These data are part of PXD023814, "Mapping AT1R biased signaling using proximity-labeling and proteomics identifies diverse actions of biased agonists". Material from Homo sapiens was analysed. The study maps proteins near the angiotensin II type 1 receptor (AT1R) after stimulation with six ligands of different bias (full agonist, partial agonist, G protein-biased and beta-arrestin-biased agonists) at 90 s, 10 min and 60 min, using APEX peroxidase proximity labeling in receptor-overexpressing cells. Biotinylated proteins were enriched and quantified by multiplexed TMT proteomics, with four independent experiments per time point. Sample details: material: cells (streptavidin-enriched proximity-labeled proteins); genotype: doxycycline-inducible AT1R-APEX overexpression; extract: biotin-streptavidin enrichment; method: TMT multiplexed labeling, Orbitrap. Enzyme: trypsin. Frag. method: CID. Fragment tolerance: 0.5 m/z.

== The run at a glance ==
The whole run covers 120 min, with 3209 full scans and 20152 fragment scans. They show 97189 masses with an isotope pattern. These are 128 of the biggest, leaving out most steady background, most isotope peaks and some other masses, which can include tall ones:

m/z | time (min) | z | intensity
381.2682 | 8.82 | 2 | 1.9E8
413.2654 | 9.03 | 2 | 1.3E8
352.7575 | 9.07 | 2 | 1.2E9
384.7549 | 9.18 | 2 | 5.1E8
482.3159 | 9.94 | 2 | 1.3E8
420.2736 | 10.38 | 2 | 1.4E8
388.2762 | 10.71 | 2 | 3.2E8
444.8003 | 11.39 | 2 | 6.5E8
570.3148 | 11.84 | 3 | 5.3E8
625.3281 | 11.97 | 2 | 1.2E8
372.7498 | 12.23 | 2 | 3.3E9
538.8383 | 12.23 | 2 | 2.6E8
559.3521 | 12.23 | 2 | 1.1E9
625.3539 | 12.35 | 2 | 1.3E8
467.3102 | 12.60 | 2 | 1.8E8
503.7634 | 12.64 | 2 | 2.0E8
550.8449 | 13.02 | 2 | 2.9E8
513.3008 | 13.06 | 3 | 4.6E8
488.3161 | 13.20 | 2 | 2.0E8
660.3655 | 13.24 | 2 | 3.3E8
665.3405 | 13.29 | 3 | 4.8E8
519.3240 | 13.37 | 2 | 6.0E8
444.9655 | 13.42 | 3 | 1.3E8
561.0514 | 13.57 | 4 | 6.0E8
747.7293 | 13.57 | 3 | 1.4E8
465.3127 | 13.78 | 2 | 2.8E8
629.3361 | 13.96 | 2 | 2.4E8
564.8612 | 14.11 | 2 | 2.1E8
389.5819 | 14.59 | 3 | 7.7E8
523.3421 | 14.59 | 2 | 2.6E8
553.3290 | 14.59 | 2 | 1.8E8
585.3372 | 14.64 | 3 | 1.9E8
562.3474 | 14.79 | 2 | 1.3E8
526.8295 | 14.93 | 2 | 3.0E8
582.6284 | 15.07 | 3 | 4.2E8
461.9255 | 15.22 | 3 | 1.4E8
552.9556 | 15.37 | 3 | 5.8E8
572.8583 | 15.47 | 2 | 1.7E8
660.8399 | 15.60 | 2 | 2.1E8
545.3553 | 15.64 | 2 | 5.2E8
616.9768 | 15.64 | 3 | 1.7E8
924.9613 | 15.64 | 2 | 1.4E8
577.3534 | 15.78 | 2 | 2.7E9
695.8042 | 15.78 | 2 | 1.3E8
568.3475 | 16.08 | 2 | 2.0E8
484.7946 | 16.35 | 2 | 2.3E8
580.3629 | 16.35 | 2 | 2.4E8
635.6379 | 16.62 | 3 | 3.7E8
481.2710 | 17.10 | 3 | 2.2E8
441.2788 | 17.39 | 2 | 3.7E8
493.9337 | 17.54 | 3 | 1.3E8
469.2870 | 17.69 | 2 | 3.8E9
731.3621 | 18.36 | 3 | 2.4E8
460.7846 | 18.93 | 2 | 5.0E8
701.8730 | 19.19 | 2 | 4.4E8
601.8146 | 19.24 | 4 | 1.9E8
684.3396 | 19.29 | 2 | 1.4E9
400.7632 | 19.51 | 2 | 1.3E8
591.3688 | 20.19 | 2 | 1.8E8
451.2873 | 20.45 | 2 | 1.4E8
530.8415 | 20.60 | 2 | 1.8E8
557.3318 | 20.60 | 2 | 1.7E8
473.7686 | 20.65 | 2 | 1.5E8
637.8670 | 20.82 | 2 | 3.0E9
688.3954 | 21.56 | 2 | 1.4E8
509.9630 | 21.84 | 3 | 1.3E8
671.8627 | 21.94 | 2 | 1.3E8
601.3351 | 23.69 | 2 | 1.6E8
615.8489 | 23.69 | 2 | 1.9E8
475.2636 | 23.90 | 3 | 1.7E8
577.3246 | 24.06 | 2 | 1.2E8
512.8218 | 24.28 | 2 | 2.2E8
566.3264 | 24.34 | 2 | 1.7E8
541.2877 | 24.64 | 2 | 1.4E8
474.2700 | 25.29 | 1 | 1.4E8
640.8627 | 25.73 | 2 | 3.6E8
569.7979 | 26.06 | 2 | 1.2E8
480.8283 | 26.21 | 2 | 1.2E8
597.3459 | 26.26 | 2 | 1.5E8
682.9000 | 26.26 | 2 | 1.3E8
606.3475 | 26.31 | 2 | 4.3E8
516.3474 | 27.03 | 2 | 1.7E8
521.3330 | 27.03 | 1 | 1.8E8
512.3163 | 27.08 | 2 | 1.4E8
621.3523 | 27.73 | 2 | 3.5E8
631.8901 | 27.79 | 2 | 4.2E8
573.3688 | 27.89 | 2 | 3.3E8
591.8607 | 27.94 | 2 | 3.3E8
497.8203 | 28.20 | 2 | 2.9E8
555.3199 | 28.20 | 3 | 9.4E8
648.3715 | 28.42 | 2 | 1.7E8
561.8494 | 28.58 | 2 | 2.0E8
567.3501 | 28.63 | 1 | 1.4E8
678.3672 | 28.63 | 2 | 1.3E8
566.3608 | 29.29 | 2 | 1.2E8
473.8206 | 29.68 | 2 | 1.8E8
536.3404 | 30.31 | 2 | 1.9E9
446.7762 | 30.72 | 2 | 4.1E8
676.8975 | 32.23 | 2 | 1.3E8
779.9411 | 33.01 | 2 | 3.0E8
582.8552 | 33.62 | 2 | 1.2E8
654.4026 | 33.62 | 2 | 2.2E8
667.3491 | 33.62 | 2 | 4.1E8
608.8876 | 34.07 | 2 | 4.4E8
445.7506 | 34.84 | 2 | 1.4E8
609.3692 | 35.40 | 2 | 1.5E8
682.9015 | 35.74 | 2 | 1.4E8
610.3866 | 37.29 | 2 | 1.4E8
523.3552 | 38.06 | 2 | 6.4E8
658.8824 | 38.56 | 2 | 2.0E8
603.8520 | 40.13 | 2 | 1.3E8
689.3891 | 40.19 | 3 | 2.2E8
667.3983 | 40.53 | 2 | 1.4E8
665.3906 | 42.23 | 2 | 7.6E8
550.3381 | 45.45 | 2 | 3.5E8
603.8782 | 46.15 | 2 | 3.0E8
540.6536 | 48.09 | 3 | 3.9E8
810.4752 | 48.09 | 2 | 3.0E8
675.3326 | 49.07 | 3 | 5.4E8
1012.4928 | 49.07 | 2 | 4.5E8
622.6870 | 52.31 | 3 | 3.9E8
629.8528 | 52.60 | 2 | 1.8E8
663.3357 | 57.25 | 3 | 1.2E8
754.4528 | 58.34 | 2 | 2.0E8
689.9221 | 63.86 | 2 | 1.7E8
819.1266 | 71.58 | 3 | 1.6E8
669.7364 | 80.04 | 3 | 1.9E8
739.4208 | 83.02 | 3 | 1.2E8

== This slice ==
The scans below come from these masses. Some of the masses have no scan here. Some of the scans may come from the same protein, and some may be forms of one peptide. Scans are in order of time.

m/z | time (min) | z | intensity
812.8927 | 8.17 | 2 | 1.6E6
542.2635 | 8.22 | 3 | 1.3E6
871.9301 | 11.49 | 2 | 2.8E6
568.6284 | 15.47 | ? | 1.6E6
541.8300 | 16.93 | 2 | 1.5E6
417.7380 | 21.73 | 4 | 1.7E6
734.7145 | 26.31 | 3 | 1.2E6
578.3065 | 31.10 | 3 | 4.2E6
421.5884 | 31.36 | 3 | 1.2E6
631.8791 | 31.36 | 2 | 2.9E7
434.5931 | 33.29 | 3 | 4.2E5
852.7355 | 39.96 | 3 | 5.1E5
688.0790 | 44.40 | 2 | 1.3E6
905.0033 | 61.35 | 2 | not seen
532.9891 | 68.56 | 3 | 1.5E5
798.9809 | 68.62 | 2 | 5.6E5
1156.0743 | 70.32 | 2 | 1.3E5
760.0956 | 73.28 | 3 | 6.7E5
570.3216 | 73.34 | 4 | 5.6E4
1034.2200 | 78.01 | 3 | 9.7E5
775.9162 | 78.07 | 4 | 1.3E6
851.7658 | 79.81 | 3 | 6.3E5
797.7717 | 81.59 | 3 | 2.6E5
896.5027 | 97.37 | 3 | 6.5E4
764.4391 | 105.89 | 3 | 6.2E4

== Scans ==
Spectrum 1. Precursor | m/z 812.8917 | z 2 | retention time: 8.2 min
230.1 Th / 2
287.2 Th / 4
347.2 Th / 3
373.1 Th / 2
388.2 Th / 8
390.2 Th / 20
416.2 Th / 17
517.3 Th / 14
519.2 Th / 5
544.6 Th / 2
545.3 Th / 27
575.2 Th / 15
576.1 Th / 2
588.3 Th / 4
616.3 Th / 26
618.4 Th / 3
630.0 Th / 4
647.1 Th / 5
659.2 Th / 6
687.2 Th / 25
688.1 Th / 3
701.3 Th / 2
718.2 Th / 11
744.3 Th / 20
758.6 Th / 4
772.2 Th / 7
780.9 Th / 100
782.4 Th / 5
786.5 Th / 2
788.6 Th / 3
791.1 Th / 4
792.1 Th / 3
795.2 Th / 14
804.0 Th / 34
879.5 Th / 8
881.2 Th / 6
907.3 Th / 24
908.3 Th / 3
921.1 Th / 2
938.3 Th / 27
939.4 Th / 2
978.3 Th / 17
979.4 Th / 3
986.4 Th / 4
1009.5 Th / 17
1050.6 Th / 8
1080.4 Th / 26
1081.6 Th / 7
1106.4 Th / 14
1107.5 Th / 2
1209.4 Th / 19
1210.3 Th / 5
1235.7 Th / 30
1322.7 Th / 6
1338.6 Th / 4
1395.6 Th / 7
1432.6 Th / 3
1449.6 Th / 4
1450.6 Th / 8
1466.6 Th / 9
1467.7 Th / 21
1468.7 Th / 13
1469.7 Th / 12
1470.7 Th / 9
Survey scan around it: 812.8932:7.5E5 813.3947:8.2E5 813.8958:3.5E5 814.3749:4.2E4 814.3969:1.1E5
Best candidate: [TMT6plex]-GEEAAGYAQESQR (0.99)
Source protein: CaM kinase-like vesicle-associated protein (CAMKV, Q8NCB2)
Annotation:
mz,ion
804.0,prec-H2O²⁺
1235.7,b10
545.3,b3
938.3,y8
1080.4,y10
616.3,b4
687.2,b5
907.3,b7
744.3,b6
390.2,y3
1209.4,y11
416.2,b2
978.3,b8
1009.5,y9
517.3,a3
1106.4,b9
718.2,y6
388.2,a2
1450.6,b12
1081.6,y10+i
1322.7,b11
659.2,a5
881.2,y7
1210.3,y11+i
647.1,y5
519.2,y4
287.2,b1
1338.6,y12
588.3,a4
979.4,b8+i
1432.6,b12-H2O
688.1,b5+i
908.3,b7+i
1107.5,b9+i
701.3,y6-NH3
939.4,y8+i
373.1,y3-NH3

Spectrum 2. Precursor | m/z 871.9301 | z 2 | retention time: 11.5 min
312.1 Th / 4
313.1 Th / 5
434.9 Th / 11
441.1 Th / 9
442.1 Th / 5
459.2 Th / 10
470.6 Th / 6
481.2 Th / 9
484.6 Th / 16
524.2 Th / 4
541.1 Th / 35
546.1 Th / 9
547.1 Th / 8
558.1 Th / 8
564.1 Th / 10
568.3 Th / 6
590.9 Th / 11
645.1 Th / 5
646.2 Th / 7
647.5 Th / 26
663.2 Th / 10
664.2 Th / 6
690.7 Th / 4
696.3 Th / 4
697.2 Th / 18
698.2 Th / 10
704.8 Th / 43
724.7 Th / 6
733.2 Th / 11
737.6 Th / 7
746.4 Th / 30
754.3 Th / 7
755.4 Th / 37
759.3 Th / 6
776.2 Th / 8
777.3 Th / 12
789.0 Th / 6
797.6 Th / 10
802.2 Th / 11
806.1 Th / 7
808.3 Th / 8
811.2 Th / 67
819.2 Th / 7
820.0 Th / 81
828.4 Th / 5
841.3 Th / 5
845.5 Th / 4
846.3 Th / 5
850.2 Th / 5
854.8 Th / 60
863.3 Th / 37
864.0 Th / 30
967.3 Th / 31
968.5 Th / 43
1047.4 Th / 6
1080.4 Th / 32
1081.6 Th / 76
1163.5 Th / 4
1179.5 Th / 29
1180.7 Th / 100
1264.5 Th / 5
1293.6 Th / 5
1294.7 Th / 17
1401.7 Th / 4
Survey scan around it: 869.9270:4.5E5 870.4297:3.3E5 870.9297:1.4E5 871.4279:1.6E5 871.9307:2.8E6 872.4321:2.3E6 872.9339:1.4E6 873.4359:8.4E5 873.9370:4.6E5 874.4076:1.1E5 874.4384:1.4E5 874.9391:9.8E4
Best candidate: [TMT6plex]-NHSEGGGVIVNNTES (0.99)
Source protein: WW domain-binding protein 2 (WBP2, Q969T9)
Annotation:
mz,ion
811.2,b6
704.8,b12²⁺
1080.4,b9
967.3,b8
1179.5,b10
647.5,b11²⁺
697.2,b4
698.2,b4+i
564.1,y5
663.2,y6
481.2,b2
546.1,y5-H2O
776.2,y7
646.2,y6-NH3
754.3,b5
759.3,y7-NH3
568.3,b3
645.1,y6-H2O
850.2,b7-H2O
1293.6,b11

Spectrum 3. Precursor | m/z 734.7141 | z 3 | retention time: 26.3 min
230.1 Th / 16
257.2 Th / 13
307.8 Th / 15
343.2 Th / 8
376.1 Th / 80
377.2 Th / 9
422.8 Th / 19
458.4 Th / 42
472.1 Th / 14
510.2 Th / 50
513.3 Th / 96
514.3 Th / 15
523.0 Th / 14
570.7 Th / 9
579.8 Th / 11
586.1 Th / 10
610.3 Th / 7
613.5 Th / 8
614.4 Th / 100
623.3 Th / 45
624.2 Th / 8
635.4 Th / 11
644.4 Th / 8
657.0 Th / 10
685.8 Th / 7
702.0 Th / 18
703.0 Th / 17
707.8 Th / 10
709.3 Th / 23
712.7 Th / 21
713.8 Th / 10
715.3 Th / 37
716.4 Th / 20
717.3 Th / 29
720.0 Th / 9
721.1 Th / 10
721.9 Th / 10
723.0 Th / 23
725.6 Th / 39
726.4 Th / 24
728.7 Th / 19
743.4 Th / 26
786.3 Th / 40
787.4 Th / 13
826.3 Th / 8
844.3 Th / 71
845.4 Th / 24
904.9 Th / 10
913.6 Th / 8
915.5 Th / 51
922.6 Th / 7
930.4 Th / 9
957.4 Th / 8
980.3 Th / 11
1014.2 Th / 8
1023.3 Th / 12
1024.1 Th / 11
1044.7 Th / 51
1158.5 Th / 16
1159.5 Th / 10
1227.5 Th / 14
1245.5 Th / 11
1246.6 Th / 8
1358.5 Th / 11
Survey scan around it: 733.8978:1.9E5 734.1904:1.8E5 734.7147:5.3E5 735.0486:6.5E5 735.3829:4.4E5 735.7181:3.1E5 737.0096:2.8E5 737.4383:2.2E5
Best candidate: [TMT6plex]-IDQEAEENSLTETHK[TMT6plex] (0.99)
Source protein: Formin-2 (FMN2, Q9NZ56)
Annotation:
mz,ion
614.4,y3
513.3,y2
376.1,y1
844.3,y5
915.5,b6
1044.7,y7
623.3,b9²⁺
458.4,b2
786.3,b5
715.3,b4
743.4,y4
709.3,y10²⁺
716.4,b4+i
728.7,prec-H2O³⁺
422.8,y5²⁺
1158.5,b8 or y8
514.3,y2+i
307.8,y3²⁺
523.0,y7²⁺ or b7²⁺
787.4,b5+i
257.2,y2²⁺
1358.5,b10
579.8,y8²⁺ or b8²⁺
1245.5,b9
904.9,b14-H2O²⁺
586.1,b3
570.7,b8-H2O²⁺ or y8-H2O²⁺
377.2,y1+i
930.4,y14²⁺
343.2,b1
1246.6,b9+i
644.4,y9²⁺
957.4,y6

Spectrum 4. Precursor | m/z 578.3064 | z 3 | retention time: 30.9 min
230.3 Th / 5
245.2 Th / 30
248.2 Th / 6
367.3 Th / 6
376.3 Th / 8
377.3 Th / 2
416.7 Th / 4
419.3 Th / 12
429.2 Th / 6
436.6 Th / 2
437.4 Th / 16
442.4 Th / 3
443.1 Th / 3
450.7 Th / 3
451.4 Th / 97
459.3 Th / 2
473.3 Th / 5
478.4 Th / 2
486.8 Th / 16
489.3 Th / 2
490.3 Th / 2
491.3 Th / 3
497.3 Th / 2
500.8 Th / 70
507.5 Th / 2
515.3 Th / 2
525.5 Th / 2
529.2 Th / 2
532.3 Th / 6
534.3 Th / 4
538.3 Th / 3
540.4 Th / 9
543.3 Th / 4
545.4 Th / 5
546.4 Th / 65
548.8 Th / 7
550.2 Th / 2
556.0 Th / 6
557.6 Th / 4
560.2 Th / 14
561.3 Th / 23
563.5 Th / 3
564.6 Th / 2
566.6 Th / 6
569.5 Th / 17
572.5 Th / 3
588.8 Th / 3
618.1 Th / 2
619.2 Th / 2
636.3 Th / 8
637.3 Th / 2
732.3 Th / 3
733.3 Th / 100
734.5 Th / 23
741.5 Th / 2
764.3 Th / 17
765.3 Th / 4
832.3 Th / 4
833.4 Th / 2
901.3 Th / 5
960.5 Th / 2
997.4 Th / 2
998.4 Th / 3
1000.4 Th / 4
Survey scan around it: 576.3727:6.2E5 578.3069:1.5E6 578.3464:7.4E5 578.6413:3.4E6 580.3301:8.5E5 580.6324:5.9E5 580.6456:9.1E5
Best candidate: [TMT6plex]-SPSC[Carbamidomethyl]AVALC[Carbamidomethyl]AIAQR (0.40)
Source protein: Isoform 3 of Nucleoside diphosphate kinase 6 (NME6, O75414-3), if the peptide is right
Annotation:
mz,ion
451.4,y8²⁺ or b7²⁺
500.8,y9²⁺
540.4,y5-H2O
473.3,a3
732.3,b5

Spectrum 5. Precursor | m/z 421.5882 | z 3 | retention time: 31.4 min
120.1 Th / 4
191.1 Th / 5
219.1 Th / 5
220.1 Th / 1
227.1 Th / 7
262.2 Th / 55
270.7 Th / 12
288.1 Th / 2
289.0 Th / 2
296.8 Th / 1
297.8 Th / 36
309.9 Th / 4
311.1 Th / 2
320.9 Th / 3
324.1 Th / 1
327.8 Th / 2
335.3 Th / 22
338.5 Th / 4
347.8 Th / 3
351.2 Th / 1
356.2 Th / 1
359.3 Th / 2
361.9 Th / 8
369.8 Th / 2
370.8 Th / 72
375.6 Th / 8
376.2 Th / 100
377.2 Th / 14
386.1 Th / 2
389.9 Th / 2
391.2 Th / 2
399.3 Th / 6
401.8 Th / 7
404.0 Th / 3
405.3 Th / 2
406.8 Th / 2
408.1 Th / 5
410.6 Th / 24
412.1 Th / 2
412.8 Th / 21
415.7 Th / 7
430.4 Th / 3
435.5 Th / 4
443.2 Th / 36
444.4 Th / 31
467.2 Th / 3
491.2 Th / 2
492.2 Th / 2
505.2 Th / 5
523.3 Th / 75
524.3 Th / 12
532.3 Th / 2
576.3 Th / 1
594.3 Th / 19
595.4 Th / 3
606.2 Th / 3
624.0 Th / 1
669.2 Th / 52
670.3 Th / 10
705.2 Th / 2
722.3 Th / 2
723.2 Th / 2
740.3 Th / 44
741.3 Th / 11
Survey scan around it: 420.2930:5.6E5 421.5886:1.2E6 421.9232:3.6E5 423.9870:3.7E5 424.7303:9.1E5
Best candidate: [TMT6plex]-NVPEAFK[TMT6plex] (0.99)
Source protein: WW domain-binding protein 2 (WBP2, Q969T9)
Annotation:
mz,ion
376.2,y1
523.3,y2
370.8,b5²⁺
262.2,y2²⁺
669.2,b4
740.3,b5
443.2,b2
297.8,y3²⁺
410.6,y5²⁺
335.3,b4²⁺
594.3,y3
377.2,y1+i
524.3,y2+i
270.7,b3²⁺
741.3,b5+i
670.3,b4+i
361.9,b5-H2O²⁺ or y4²⁺
120.1,immonium F
595.4,y3+i

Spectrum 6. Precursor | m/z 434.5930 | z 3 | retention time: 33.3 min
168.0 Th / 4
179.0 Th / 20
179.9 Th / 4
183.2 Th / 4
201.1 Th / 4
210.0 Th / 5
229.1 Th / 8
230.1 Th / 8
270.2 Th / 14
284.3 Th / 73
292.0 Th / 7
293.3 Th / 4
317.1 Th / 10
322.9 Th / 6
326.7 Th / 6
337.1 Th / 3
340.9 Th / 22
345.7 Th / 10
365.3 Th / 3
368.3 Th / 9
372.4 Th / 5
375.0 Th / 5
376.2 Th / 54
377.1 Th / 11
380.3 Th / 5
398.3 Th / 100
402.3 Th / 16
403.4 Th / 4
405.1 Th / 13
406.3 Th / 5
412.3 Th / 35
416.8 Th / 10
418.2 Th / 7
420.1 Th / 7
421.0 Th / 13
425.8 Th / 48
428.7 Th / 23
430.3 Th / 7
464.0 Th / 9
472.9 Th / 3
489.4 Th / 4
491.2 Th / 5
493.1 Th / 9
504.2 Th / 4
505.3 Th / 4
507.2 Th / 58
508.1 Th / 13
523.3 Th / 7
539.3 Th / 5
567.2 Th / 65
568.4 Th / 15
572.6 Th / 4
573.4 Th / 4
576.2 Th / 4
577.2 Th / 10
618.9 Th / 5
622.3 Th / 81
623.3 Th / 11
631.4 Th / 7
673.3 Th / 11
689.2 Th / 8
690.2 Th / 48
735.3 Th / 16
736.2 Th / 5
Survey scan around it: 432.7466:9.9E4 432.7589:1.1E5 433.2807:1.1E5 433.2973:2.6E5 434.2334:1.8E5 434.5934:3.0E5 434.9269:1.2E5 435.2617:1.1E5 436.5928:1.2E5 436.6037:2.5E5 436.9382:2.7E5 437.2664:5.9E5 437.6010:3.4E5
Best candidate: [TMT6plex]-SLHLDMK[TMT6plex] (0.99)
Source protein: Formin-2 (FMN2, Q9NZ56)
Annotation:
mz,ion
398.3,b5²⁺
622.3,y3
284.3,b3²⁺
567.2,b3
507.2,y2
376.2,y1
412.3,b2-H2O
340.9,b4²⁺
735.3,y4
568.4,b3+i
508.1,y2+i
623.3,y3+i
377.1,y1+i
317.1,b1
368.3,y4²⁺
464.0,b6²⁺
430.3,b2
539.3,a3
736.2,y4+i

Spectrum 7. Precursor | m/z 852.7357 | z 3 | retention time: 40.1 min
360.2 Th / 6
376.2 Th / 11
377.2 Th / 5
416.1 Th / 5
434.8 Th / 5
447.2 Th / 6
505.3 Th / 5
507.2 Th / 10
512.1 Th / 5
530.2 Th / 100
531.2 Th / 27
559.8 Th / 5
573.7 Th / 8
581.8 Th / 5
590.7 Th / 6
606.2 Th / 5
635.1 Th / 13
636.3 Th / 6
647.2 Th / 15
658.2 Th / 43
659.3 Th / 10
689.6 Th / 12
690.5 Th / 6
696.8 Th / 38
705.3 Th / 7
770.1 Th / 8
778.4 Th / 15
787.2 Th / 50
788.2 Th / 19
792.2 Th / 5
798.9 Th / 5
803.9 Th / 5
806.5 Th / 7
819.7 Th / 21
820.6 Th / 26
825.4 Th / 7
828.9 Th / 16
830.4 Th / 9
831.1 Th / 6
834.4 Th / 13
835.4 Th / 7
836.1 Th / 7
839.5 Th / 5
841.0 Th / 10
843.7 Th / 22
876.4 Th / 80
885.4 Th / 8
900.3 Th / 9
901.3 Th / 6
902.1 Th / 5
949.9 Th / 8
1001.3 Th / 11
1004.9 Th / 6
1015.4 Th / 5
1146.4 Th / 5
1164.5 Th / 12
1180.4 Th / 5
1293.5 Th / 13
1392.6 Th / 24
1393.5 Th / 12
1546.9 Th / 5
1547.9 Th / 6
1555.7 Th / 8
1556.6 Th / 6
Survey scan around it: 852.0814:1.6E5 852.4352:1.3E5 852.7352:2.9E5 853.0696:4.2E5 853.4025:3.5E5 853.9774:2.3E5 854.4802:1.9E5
Best candidate: [TMT6plex]-STDGDSGSEDLVYTIEQPSNGR (0.99)
Source protein: Chondroitin sulfate proteoglycan 4 (CSPG4, Q6UVK1)
Annotation:
mz,ion
530.2,y5
876.4,b15-H2O²⁺
787.2,y7
658.2,y6
696.8,b12²⁺
531.2,y5+i
1392.6,b12
819.7,b14-H2O²⁺
788.2,y7+i
828.9,b14²⁺
778.4,b13²⁺
647.2,b11²⁺
1293.5,b11
1393.5,b12+i
1164.5,y10
1001.3,y9
659.3,y6+i
900.3,y8
949.9,b16²⁺
885.4,b15²⁺
1555.7,b13
705.3,b5
901.3,y8+i
1004.9,b17-H2O²⁺
1556.6,b13+i
792.2,b6
1180.4,b10
505.3,a3
1146.4,y10-H2O
416.1,y4-NH3
512.1,y5-H2O

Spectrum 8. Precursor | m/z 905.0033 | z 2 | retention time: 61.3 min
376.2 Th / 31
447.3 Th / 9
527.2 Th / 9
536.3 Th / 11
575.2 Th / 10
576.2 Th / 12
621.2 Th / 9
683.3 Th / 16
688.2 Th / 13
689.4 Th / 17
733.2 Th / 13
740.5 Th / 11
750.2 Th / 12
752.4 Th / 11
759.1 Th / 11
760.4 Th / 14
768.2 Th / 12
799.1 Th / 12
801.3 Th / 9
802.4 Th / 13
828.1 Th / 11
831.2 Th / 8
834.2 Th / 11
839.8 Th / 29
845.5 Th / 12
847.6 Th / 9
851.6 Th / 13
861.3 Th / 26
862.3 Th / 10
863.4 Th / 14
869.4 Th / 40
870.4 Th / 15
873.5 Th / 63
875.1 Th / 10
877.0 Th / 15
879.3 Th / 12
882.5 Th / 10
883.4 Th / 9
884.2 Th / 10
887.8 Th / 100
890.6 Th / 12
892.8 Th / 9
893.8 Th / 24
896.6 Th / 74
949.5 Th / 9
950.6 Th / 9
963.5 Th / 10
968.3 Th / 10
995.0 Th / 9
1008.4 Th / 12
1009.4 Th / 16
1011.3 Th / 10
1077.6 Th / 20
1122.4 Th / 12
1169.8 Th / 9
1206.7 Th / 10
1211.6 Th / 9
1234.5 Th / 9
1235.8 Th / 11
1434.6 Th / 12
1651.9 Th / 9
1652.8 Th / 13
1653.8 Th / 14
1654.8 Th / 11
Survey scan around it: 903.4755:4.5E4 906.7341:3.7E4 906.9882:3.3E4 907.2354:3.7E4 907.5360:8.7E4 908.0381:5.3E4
Best candidate: [TMT6plex]-ENMEQFIIQAK[TMT6plex] (0.99)
Source protein: Formin-2 (FMN2, Q9NZ56)
Annotation:
mz,ion
376.2,y1
861.3,b5
733.2,b4
688.2,y4
576.2,a3
1008.4,b6
575.2,y3
862.3,b5+i
447.3,y2
801.3,y5
1234.5,b8

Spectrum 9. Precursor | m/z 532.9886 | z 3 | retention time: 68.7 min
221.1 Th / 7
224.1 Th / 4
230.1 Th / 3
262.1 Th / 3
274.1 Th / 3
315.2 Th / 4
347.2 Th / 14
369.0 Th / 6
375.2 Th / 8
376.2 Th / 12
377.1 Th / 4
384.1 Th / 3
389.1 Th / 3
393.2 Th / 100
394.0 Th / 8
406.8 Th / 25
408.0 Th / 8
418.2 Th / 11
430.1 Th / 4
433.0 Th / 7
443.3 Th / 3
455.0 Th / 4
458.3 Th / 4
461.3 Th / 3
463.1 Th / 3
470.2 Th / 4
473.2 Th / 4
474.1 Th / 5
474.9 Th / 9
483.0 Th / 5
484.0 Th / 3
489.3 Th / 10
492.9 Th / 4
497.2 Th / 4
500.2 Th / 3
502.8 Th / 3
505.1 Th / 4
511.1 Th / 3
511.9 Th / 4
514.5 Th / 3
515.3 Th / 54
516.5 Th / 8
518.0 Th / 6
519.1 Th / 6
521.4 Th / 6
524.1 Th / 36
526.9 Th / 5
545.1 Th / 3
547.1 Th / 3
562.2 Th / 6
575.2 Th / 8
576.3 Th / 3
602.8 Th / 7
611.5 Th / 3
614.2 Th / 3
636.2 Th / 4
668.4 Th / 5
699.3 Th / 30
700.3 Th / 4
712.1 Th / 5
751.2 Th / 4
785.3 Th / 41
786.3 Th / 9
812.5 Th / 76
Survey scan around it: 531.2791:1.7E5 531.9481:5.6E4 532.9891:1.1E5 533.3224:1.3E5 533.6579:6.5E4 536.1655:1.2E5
Best candidate: [TMT6plex]-LSDPGIPITVLSR (0.99)
Source protein: Tyrosine-protein kinase JAK1 (JAK1, P23458)
Annotation:
mz,ion
393.2,y7²⁺
812.5,b6
785.3,y7
699.3,b5
406.8,b6²⁺
786.3,y7+i
375.2,y3
474.1,y4
315.2,a1
700.3,b5+i
545.1,b3
262.1,y2

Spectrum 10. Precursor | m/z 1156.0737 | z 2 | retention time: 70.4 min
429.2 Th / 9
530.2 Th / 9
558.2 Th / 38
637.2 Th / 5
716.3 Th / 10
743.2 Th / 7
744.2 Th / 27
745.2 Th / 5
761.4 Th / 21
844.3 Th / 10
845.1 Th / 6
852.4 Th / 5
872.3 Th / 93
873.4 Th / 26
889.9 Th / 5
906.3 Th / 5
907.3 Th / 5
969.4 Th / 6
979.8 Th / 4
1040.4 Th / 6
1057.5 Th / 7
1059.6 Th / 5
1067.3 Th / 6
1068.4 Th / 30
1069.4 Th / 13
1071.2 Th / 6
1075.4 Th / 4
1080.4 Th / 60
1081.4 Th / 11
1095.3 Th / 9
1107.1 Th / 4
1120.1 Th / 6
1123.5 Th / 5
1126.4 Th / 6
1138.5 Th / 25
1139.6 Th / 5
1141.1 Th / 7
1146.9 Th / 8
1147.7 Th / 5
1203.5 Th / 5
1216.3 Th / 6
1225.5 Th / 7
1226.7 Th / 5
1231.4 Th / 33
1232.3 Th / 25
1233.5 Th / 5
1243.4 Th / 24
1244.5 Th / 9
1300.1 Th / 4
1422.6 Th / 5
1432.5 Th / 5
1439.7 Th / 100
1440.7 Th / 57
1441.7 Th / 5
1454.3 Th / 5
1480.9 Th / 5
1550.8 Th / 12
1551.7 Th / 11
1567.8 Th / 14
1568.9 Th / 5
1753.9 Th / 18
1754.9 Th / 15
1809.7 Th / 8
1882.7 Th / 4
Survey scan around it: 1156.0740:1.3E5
Best candidate: [TMT6plex]-AQEWQPVYPMSQLSFDR (0.99)
Source protein: Tyrosine-protein kinase JAK1 (JAK1, P23458)
Annotation:
mz,ion
1439.7,y12
872.3,b5
1080.4,y9
1440.7,y12+i
558.2,b3
1231.4,b8
1068.4,b7
744.2,b4
873.4,b5+i
1232.3,b8+i
1243.4,y10
1753.9,y14
1754.9,y14+i
1567.8,y13
1069.4,b7+i
1550.8,y13-NH3
1551.7,y13-NH3+i
1081.4,y9+i
844.3,a5
716.3,a4
429.2,b2
1244.5,y10+i
530.2,a3
1146.9,prec-H2O²⁺
1225.5,y10-H2O
969.4,b6
1040.4,a7
745.2,b4+i
637.2,y5
852.4,y7
1422.6,y12-NH3
1568.9,y13+i
1882.7,y15

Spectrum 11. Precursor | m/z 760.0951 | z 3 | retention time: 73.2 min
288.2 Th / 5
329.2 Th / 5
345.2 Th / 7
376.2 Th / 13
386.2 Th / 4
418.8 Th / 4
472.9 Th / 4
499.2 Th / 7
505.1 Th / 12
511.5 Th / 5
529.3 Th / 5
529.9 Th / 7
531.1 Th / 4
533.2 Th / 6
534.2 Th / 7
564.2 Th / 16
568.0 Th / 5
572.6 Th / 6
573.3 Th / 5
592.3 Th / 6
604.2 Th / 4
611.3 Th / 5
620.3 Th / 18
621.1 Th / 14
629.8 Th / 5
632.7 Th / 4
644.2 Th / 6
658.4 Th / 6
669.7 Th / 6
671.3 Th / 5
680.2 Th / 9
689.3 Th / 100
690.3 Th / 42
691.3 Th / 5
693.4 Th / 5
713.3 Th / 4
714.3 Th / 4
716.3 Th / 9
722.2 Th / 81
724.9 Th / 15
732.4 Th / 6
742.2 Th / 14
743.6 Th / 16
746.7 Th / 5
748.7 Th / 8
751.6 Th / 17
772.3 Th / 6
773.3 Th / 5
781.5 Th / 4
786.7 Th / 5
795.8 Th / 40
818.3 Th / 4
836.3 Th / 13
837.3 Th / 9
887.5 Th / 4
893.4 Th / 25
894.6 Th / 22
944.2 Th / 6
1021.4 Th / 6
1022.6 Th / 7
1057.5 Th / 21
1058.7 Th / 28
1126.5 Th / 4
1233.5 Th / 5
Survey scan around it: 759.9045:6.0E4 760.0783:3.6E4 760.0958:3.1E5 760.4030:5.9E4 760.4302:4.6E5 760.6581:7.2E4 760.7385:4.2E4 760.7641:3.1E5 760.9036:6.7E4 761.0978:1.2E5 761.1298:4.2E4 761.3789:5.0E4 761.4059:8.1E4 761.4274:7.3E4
Best candidate: [TMT6plex]-GVISSVDGISLQGFPSEK[TMT6plex] (0.99)
Source protein: Zinc finger FYVE domain-containing protein 16 (ZFYVE16, Q7Z3T8)
Annotation:
mz,ion
689.3,y4
722.2,b13²⁺
690.3,y4+i
795.8,b14²⁺
893.4,y6
1057.5,b9
620.3,b11-H2O²⁺
564.2,b10-H2O²⁺ or b10-NH3²⁺
376.2,y1
836.3,y5
505.1,y2
345.2,y4²⁺
499.2,b3
1021.4,y7
592.3,y3
772.3,b6
529.3,b9²⁺
693.4,b12²⁺
611.3,y9²⁺
671.3,y4-H2O
1126.5,b10-H2O
386.2,b2

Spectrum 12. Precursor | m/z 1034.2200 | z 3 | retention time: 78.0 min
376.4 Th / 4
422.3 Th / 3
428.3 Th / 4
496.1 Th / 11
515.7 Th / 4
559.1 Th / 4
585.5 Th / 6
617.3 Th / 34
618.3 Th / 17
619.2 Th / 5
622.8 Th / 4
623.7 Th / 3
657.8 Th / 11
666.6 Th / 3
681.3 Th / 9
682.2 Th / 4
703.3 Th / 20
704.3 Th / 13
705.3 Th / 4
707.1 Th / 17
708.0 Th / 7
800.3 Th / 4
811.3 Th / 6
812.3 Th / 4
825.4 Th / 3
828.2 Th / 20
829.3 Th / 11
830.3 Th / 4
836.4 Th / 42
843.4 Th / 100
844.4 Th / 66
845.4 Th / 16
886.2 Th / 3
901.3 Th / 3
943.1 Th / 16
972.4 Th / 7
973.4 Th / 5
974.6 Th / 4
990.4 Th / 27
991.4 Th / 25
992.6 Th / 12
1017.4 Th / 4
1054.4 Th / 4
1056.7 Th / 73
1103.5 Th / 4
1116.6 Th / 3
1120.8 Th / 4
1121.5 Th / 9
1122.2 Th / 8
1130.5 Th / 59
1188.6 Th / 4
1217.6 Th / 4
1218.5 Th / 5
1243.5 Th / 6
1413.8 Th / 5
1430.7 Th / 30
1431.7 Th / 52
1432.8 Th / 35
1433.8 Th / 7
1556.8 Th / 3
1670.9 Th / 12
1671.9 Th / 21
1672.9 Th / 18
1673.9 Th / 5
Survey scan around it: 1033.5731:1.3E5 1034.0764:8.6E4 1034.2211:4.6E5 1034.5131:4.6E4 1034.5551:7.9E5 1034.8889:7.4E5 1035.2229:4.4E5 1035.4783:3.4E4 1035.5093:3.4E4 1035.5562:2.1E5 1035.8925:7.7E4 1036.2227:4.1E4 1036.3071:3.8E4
Best candidate: [TMT6plex]-VVGSMPTAGSAGSVPENLNLFPEPGSK[TMT6plex] (0.99)
Source protein: Stromal membrane-associated protein 2 (SMAP2, Q8WU79)
Annotation:
mz,ion
843.4,y6
844.4,y6+i
836.4,y13²⁺
617.3,y4
1430.7,b14
990.4,y7
703.3,b5
618.3,y4+i
1670.9,y13
657.8,b13-H2O²⁺ or b13-NH3²⁺
496.1,y7²⁺
1103.5,y8
800.3,b6
428.3,b2
1217.6,y9
1556.8,y12-NH3
901.3,b7
825.4,y6-H2O
1116.6,b10
422.3,y6²⁺

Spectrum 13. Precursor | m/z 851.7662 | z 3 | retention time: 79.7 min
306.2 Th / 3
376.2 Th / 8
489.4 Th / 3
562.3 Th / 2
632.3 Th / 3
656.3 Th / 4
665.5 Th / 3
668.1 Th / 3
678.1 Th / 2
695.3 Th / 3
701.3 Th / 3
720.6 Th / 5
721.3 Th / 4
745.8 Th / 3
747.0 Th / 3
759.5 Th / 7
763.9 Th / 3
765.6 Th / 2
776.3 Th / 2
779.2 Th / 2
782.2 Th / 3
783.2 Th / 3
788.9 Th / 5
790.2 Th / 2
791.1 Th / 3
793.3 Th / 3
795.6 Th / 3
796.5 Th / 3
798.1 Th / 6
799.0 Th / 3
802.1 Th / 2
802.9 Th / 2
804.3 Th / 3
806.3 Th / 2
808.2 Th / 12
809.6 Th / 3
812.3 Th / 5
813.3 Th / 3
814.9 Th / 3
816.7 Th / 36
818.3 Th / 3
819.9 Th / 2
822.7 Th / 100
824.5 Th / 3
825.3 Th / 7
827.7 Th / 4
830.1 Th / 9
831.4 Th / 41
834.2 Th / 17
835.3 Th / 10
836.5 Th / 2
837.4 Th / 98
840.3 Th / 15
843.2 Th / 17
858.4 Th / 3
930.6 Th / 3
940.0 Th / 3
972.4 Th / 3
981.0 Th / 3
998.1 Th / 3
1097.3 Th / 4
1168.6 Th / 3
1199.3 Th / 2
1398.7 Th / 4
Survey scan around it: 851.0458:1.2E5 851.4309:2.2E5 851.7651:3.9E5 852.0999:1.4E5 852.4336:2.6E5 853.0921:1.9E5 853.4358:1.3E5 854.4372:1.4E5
Best candidate: unidentified

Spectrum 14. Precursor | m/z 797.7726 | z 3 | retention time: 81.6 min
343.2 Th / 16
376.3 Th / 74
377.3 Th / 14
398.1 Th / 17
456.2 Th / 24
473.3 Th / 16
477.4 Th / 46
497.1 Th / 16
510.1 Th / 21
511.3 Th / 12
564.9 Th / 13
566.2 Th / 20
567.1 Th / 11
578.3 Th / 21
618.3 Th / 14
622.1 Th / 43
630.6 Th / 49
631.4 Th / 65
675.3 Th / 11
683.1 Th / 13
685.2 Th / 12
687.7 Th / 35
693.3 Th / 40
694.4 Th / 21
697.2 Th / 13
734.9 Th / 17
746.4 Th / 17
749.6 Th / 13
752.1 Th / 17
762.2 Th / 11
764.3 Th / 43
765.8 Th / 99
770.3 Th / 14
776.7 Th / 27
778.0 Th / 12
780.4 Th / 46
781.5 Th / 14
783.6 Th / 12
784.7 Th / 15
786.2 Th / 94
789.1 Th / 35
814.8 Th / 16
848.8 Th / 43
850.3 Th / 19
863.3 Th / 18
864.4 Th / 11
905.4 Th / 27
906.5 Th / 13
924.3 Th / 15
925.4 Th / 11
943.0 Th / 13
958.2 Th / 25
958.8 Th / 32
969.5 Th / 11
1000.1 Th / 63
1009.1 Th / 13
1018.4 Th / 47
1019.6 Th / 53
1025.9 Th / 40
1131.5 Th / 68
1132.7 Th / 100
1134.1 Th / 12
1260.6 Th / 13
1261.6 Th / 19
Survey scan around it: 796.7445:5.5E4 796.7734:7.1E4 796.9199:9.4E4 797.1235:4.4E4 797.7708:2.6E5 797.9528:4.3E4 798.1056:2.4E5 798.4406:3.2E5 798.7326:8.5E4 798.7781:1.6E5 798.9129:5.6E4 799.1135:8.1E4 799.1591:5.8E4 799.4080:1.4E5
Best candidate: [TMT6plex]-VWFADGILPNGEVADTTK[TMT6plex] (0.99)
Source protein: Zinc finger FYVE domain-containing protein 16 (ZFYVE16, Q7Z3T8)
Annotation:
mz,ion
376.3,y1
1131.5,b8
630.6,y10²⁺
1018.4,b7
477.4,y2
764.3,y5
693.3,y4
687.7,y11²⁺
905.4,b6
958.2,b16²⁺
578.3,y3
694.4,y4+i
863.3,y6
734.9,y12-H2O²⁺
497.1,b2-H2O or y7²⁺
377.3,y1+i
1260.6,y10
906.5,b6+i
675.3,y4-H2O
864.4,y6+i

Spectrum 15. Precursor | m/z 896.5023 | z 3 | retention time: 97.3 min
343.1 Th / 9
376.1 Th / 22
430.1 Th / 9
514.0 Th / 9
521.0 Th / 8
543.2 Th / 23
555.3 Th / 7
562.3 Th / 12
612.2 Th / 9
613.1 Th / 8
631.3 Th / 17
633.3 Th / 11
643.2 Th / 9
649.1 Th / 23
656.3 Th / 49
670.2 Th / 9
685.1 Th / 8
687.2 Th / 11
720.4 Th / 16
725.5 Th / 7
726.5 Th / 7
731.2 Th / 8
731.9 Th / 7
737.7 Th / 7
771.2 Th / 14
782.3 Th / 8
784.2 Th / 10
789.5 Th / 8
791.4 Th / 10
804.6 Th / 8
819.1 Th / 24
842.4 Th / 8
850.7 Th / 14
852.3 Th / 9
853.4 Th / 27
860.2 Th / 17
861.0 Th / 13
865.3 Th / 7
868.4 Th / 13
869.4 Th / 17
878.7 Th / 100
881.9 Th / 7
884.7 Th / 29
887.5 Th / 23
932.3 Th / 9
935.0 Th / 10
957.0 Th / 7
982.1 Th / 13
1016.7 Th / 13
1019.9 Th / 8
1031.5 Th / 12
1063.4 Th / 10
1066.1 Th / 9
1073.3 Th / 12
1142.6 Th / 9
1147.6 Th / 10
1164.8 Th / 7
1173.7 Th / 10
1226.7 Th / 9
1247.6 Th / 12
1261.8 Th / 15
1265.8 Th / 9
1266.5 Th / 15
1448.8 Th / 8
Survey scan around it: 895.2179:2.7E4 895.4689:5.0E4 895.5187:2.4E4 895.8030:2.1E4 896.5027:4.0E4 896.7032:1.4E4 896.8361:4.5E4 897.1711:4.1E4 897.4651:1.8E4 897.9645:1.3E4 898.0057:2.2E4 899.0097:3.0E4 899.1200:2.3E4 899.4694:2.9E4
Best candidate: no peptide assigned

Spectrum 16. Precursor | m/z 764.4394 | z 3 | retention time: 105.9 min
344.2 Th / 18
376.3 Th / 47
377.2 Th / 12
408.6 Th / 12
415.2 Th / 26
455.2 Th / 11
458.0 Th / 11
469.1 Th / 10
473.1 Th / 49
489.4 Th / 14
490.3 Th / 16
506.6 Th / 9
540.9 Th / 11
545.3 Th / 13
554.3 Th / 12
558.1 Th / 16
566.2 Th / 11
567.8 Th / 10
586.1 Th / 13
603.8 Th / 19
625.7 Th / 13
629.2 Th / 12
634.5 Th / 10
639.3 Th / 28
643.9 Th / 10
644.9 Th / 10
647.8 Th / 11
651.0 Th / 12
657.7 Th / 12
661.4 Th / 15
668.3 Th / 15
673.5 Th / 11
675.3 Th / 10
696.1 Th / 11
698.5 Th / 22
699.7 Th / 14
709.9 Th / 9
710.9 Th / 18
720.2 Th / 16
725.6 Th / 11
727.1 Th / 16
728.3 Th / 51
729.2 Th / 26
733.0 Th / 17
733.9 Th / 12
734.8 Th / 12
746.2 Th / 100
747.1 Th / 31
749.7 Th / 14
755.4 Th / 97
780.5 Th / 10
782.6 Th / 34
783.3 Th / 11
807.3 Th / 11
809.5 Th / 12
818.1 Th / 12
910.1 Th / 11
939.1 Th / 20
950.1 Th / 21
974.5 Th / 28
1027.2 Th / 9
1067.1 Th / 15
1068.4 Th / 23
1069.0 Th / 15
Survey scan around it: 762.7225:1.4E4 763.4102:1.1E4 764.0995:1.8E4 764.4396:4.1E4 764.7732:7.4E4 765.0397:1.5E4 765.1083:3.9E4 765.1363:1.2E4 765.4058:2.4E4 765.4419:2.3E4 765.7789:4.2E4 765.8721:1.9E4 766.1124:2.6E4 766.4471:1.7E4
Best candidate: unassigned

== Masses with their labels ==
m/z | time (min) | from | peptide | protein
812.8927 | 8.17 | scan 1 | [TMT6plex]-GEEAAGYAQESQR | CAMKV
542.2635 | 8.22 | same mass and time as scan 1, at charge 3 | [TMT6plex]-GEEAAGYAQESQR | CAMKV
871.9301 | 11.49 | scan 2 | [TMT6plex]-NHSEGGGVIVNNTES | WBP2
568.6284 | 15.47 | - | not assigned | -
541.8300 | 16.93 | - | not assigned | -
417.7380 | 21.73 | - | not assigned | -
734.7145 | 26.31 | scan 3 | [TMT6plex]-IDQEAEENSLTETHK[TMT6plex] | FMN2
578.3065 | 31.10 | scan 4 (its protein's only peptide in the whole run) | [TMT6plex]-SPSC[Carbamidomethyl]AVALC[Carbamidomethyl]AIAQR (only a guess) | NME6, if the peptide is right (rests on one peptide)
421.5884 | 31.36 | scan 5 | [TMT6plex]-NVPEAFK[TMT6plex] | WBP2
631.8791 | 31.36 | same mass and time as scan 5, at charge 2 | [TMT6plex]-NVPEAFK[TMT6plex] | WBP2
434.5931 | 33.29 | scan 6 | [TMT6plex]-SLHLDMK[TMT6plex] | FMN2
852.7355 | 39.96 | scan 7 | [TMT6plex]-STDGDSGSEDLVYTIEQPSNGR | CSPG4
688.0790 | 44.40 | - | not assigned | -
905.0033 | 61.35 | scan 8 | [TMT6plex]-ENMEQFIIQAK[TMT6plex] | FMN2
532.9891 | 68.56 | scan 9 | [TMT6plex]-LSDPGIPITVLSR | JAK1
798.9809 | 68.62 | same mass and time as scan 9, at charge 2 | [TMT6plex]-LSDPGIPITVLSR | JAK1
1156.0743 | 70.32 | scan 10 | [TMT6plex]-AQEWQPVYPMSQLSFDR | JAK1
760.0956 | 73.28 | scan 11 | [TMT6plex]-GVISSVDGISLQGFPSEK[TMT6plex] | ZFYVE16
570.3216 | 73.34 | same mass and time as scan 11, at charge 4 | [TMT6plex]-GVISSVDGISLQGFPSEK[TMT6plex] | ZFYVE16
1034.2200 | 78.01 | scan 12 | [TMT6plex]-VVGSMPTAGSAGSVPENLNLFPEPGSK[TMT6plex] | SMAP2
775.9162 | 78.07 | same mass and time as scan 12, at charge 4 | [TMT6plex]-VVGSMPTAGSAGSVPENLNLFPEPGSK[TMT6plex] | SMAP2
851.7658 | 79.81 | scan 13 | not assigned | -
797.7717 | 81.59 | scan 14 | [TMT6plex]-VWFADGILPNGEVADTTK[TMT6plex] | ZFYVE16
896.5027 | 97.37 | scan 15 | not assigned | -
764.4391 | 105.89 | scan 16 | not assigned | -

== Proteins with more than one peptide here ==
- Scans 2 and 5: 2 peptides of WW domain-binding protein 2 (WBP2, Q969T9). These scans cover residues 6-20 and 37-43 of its 261 residues.
- Scans 3, 6 and 8: 3 peptides of Formin-2 (FMN2, Q9NZ56). These scans cover residues 1374-1380 and 1611-1636 of its 1722 residues.
- Scans 9 and 10: 2 peptides of Tyrosine-protein kinase JAK1 (JAK1, P23458). These scans cover residues 561-577 and 737-749 of its 1154 residues.
- Scans 11 and 14: 2 peptides of Zinc finger FYVE domain-containing protein 16 (ZFYVE16, Q7Z3T8). These scans cover residues 870-887 and 1396-1413 of its 1539 residues.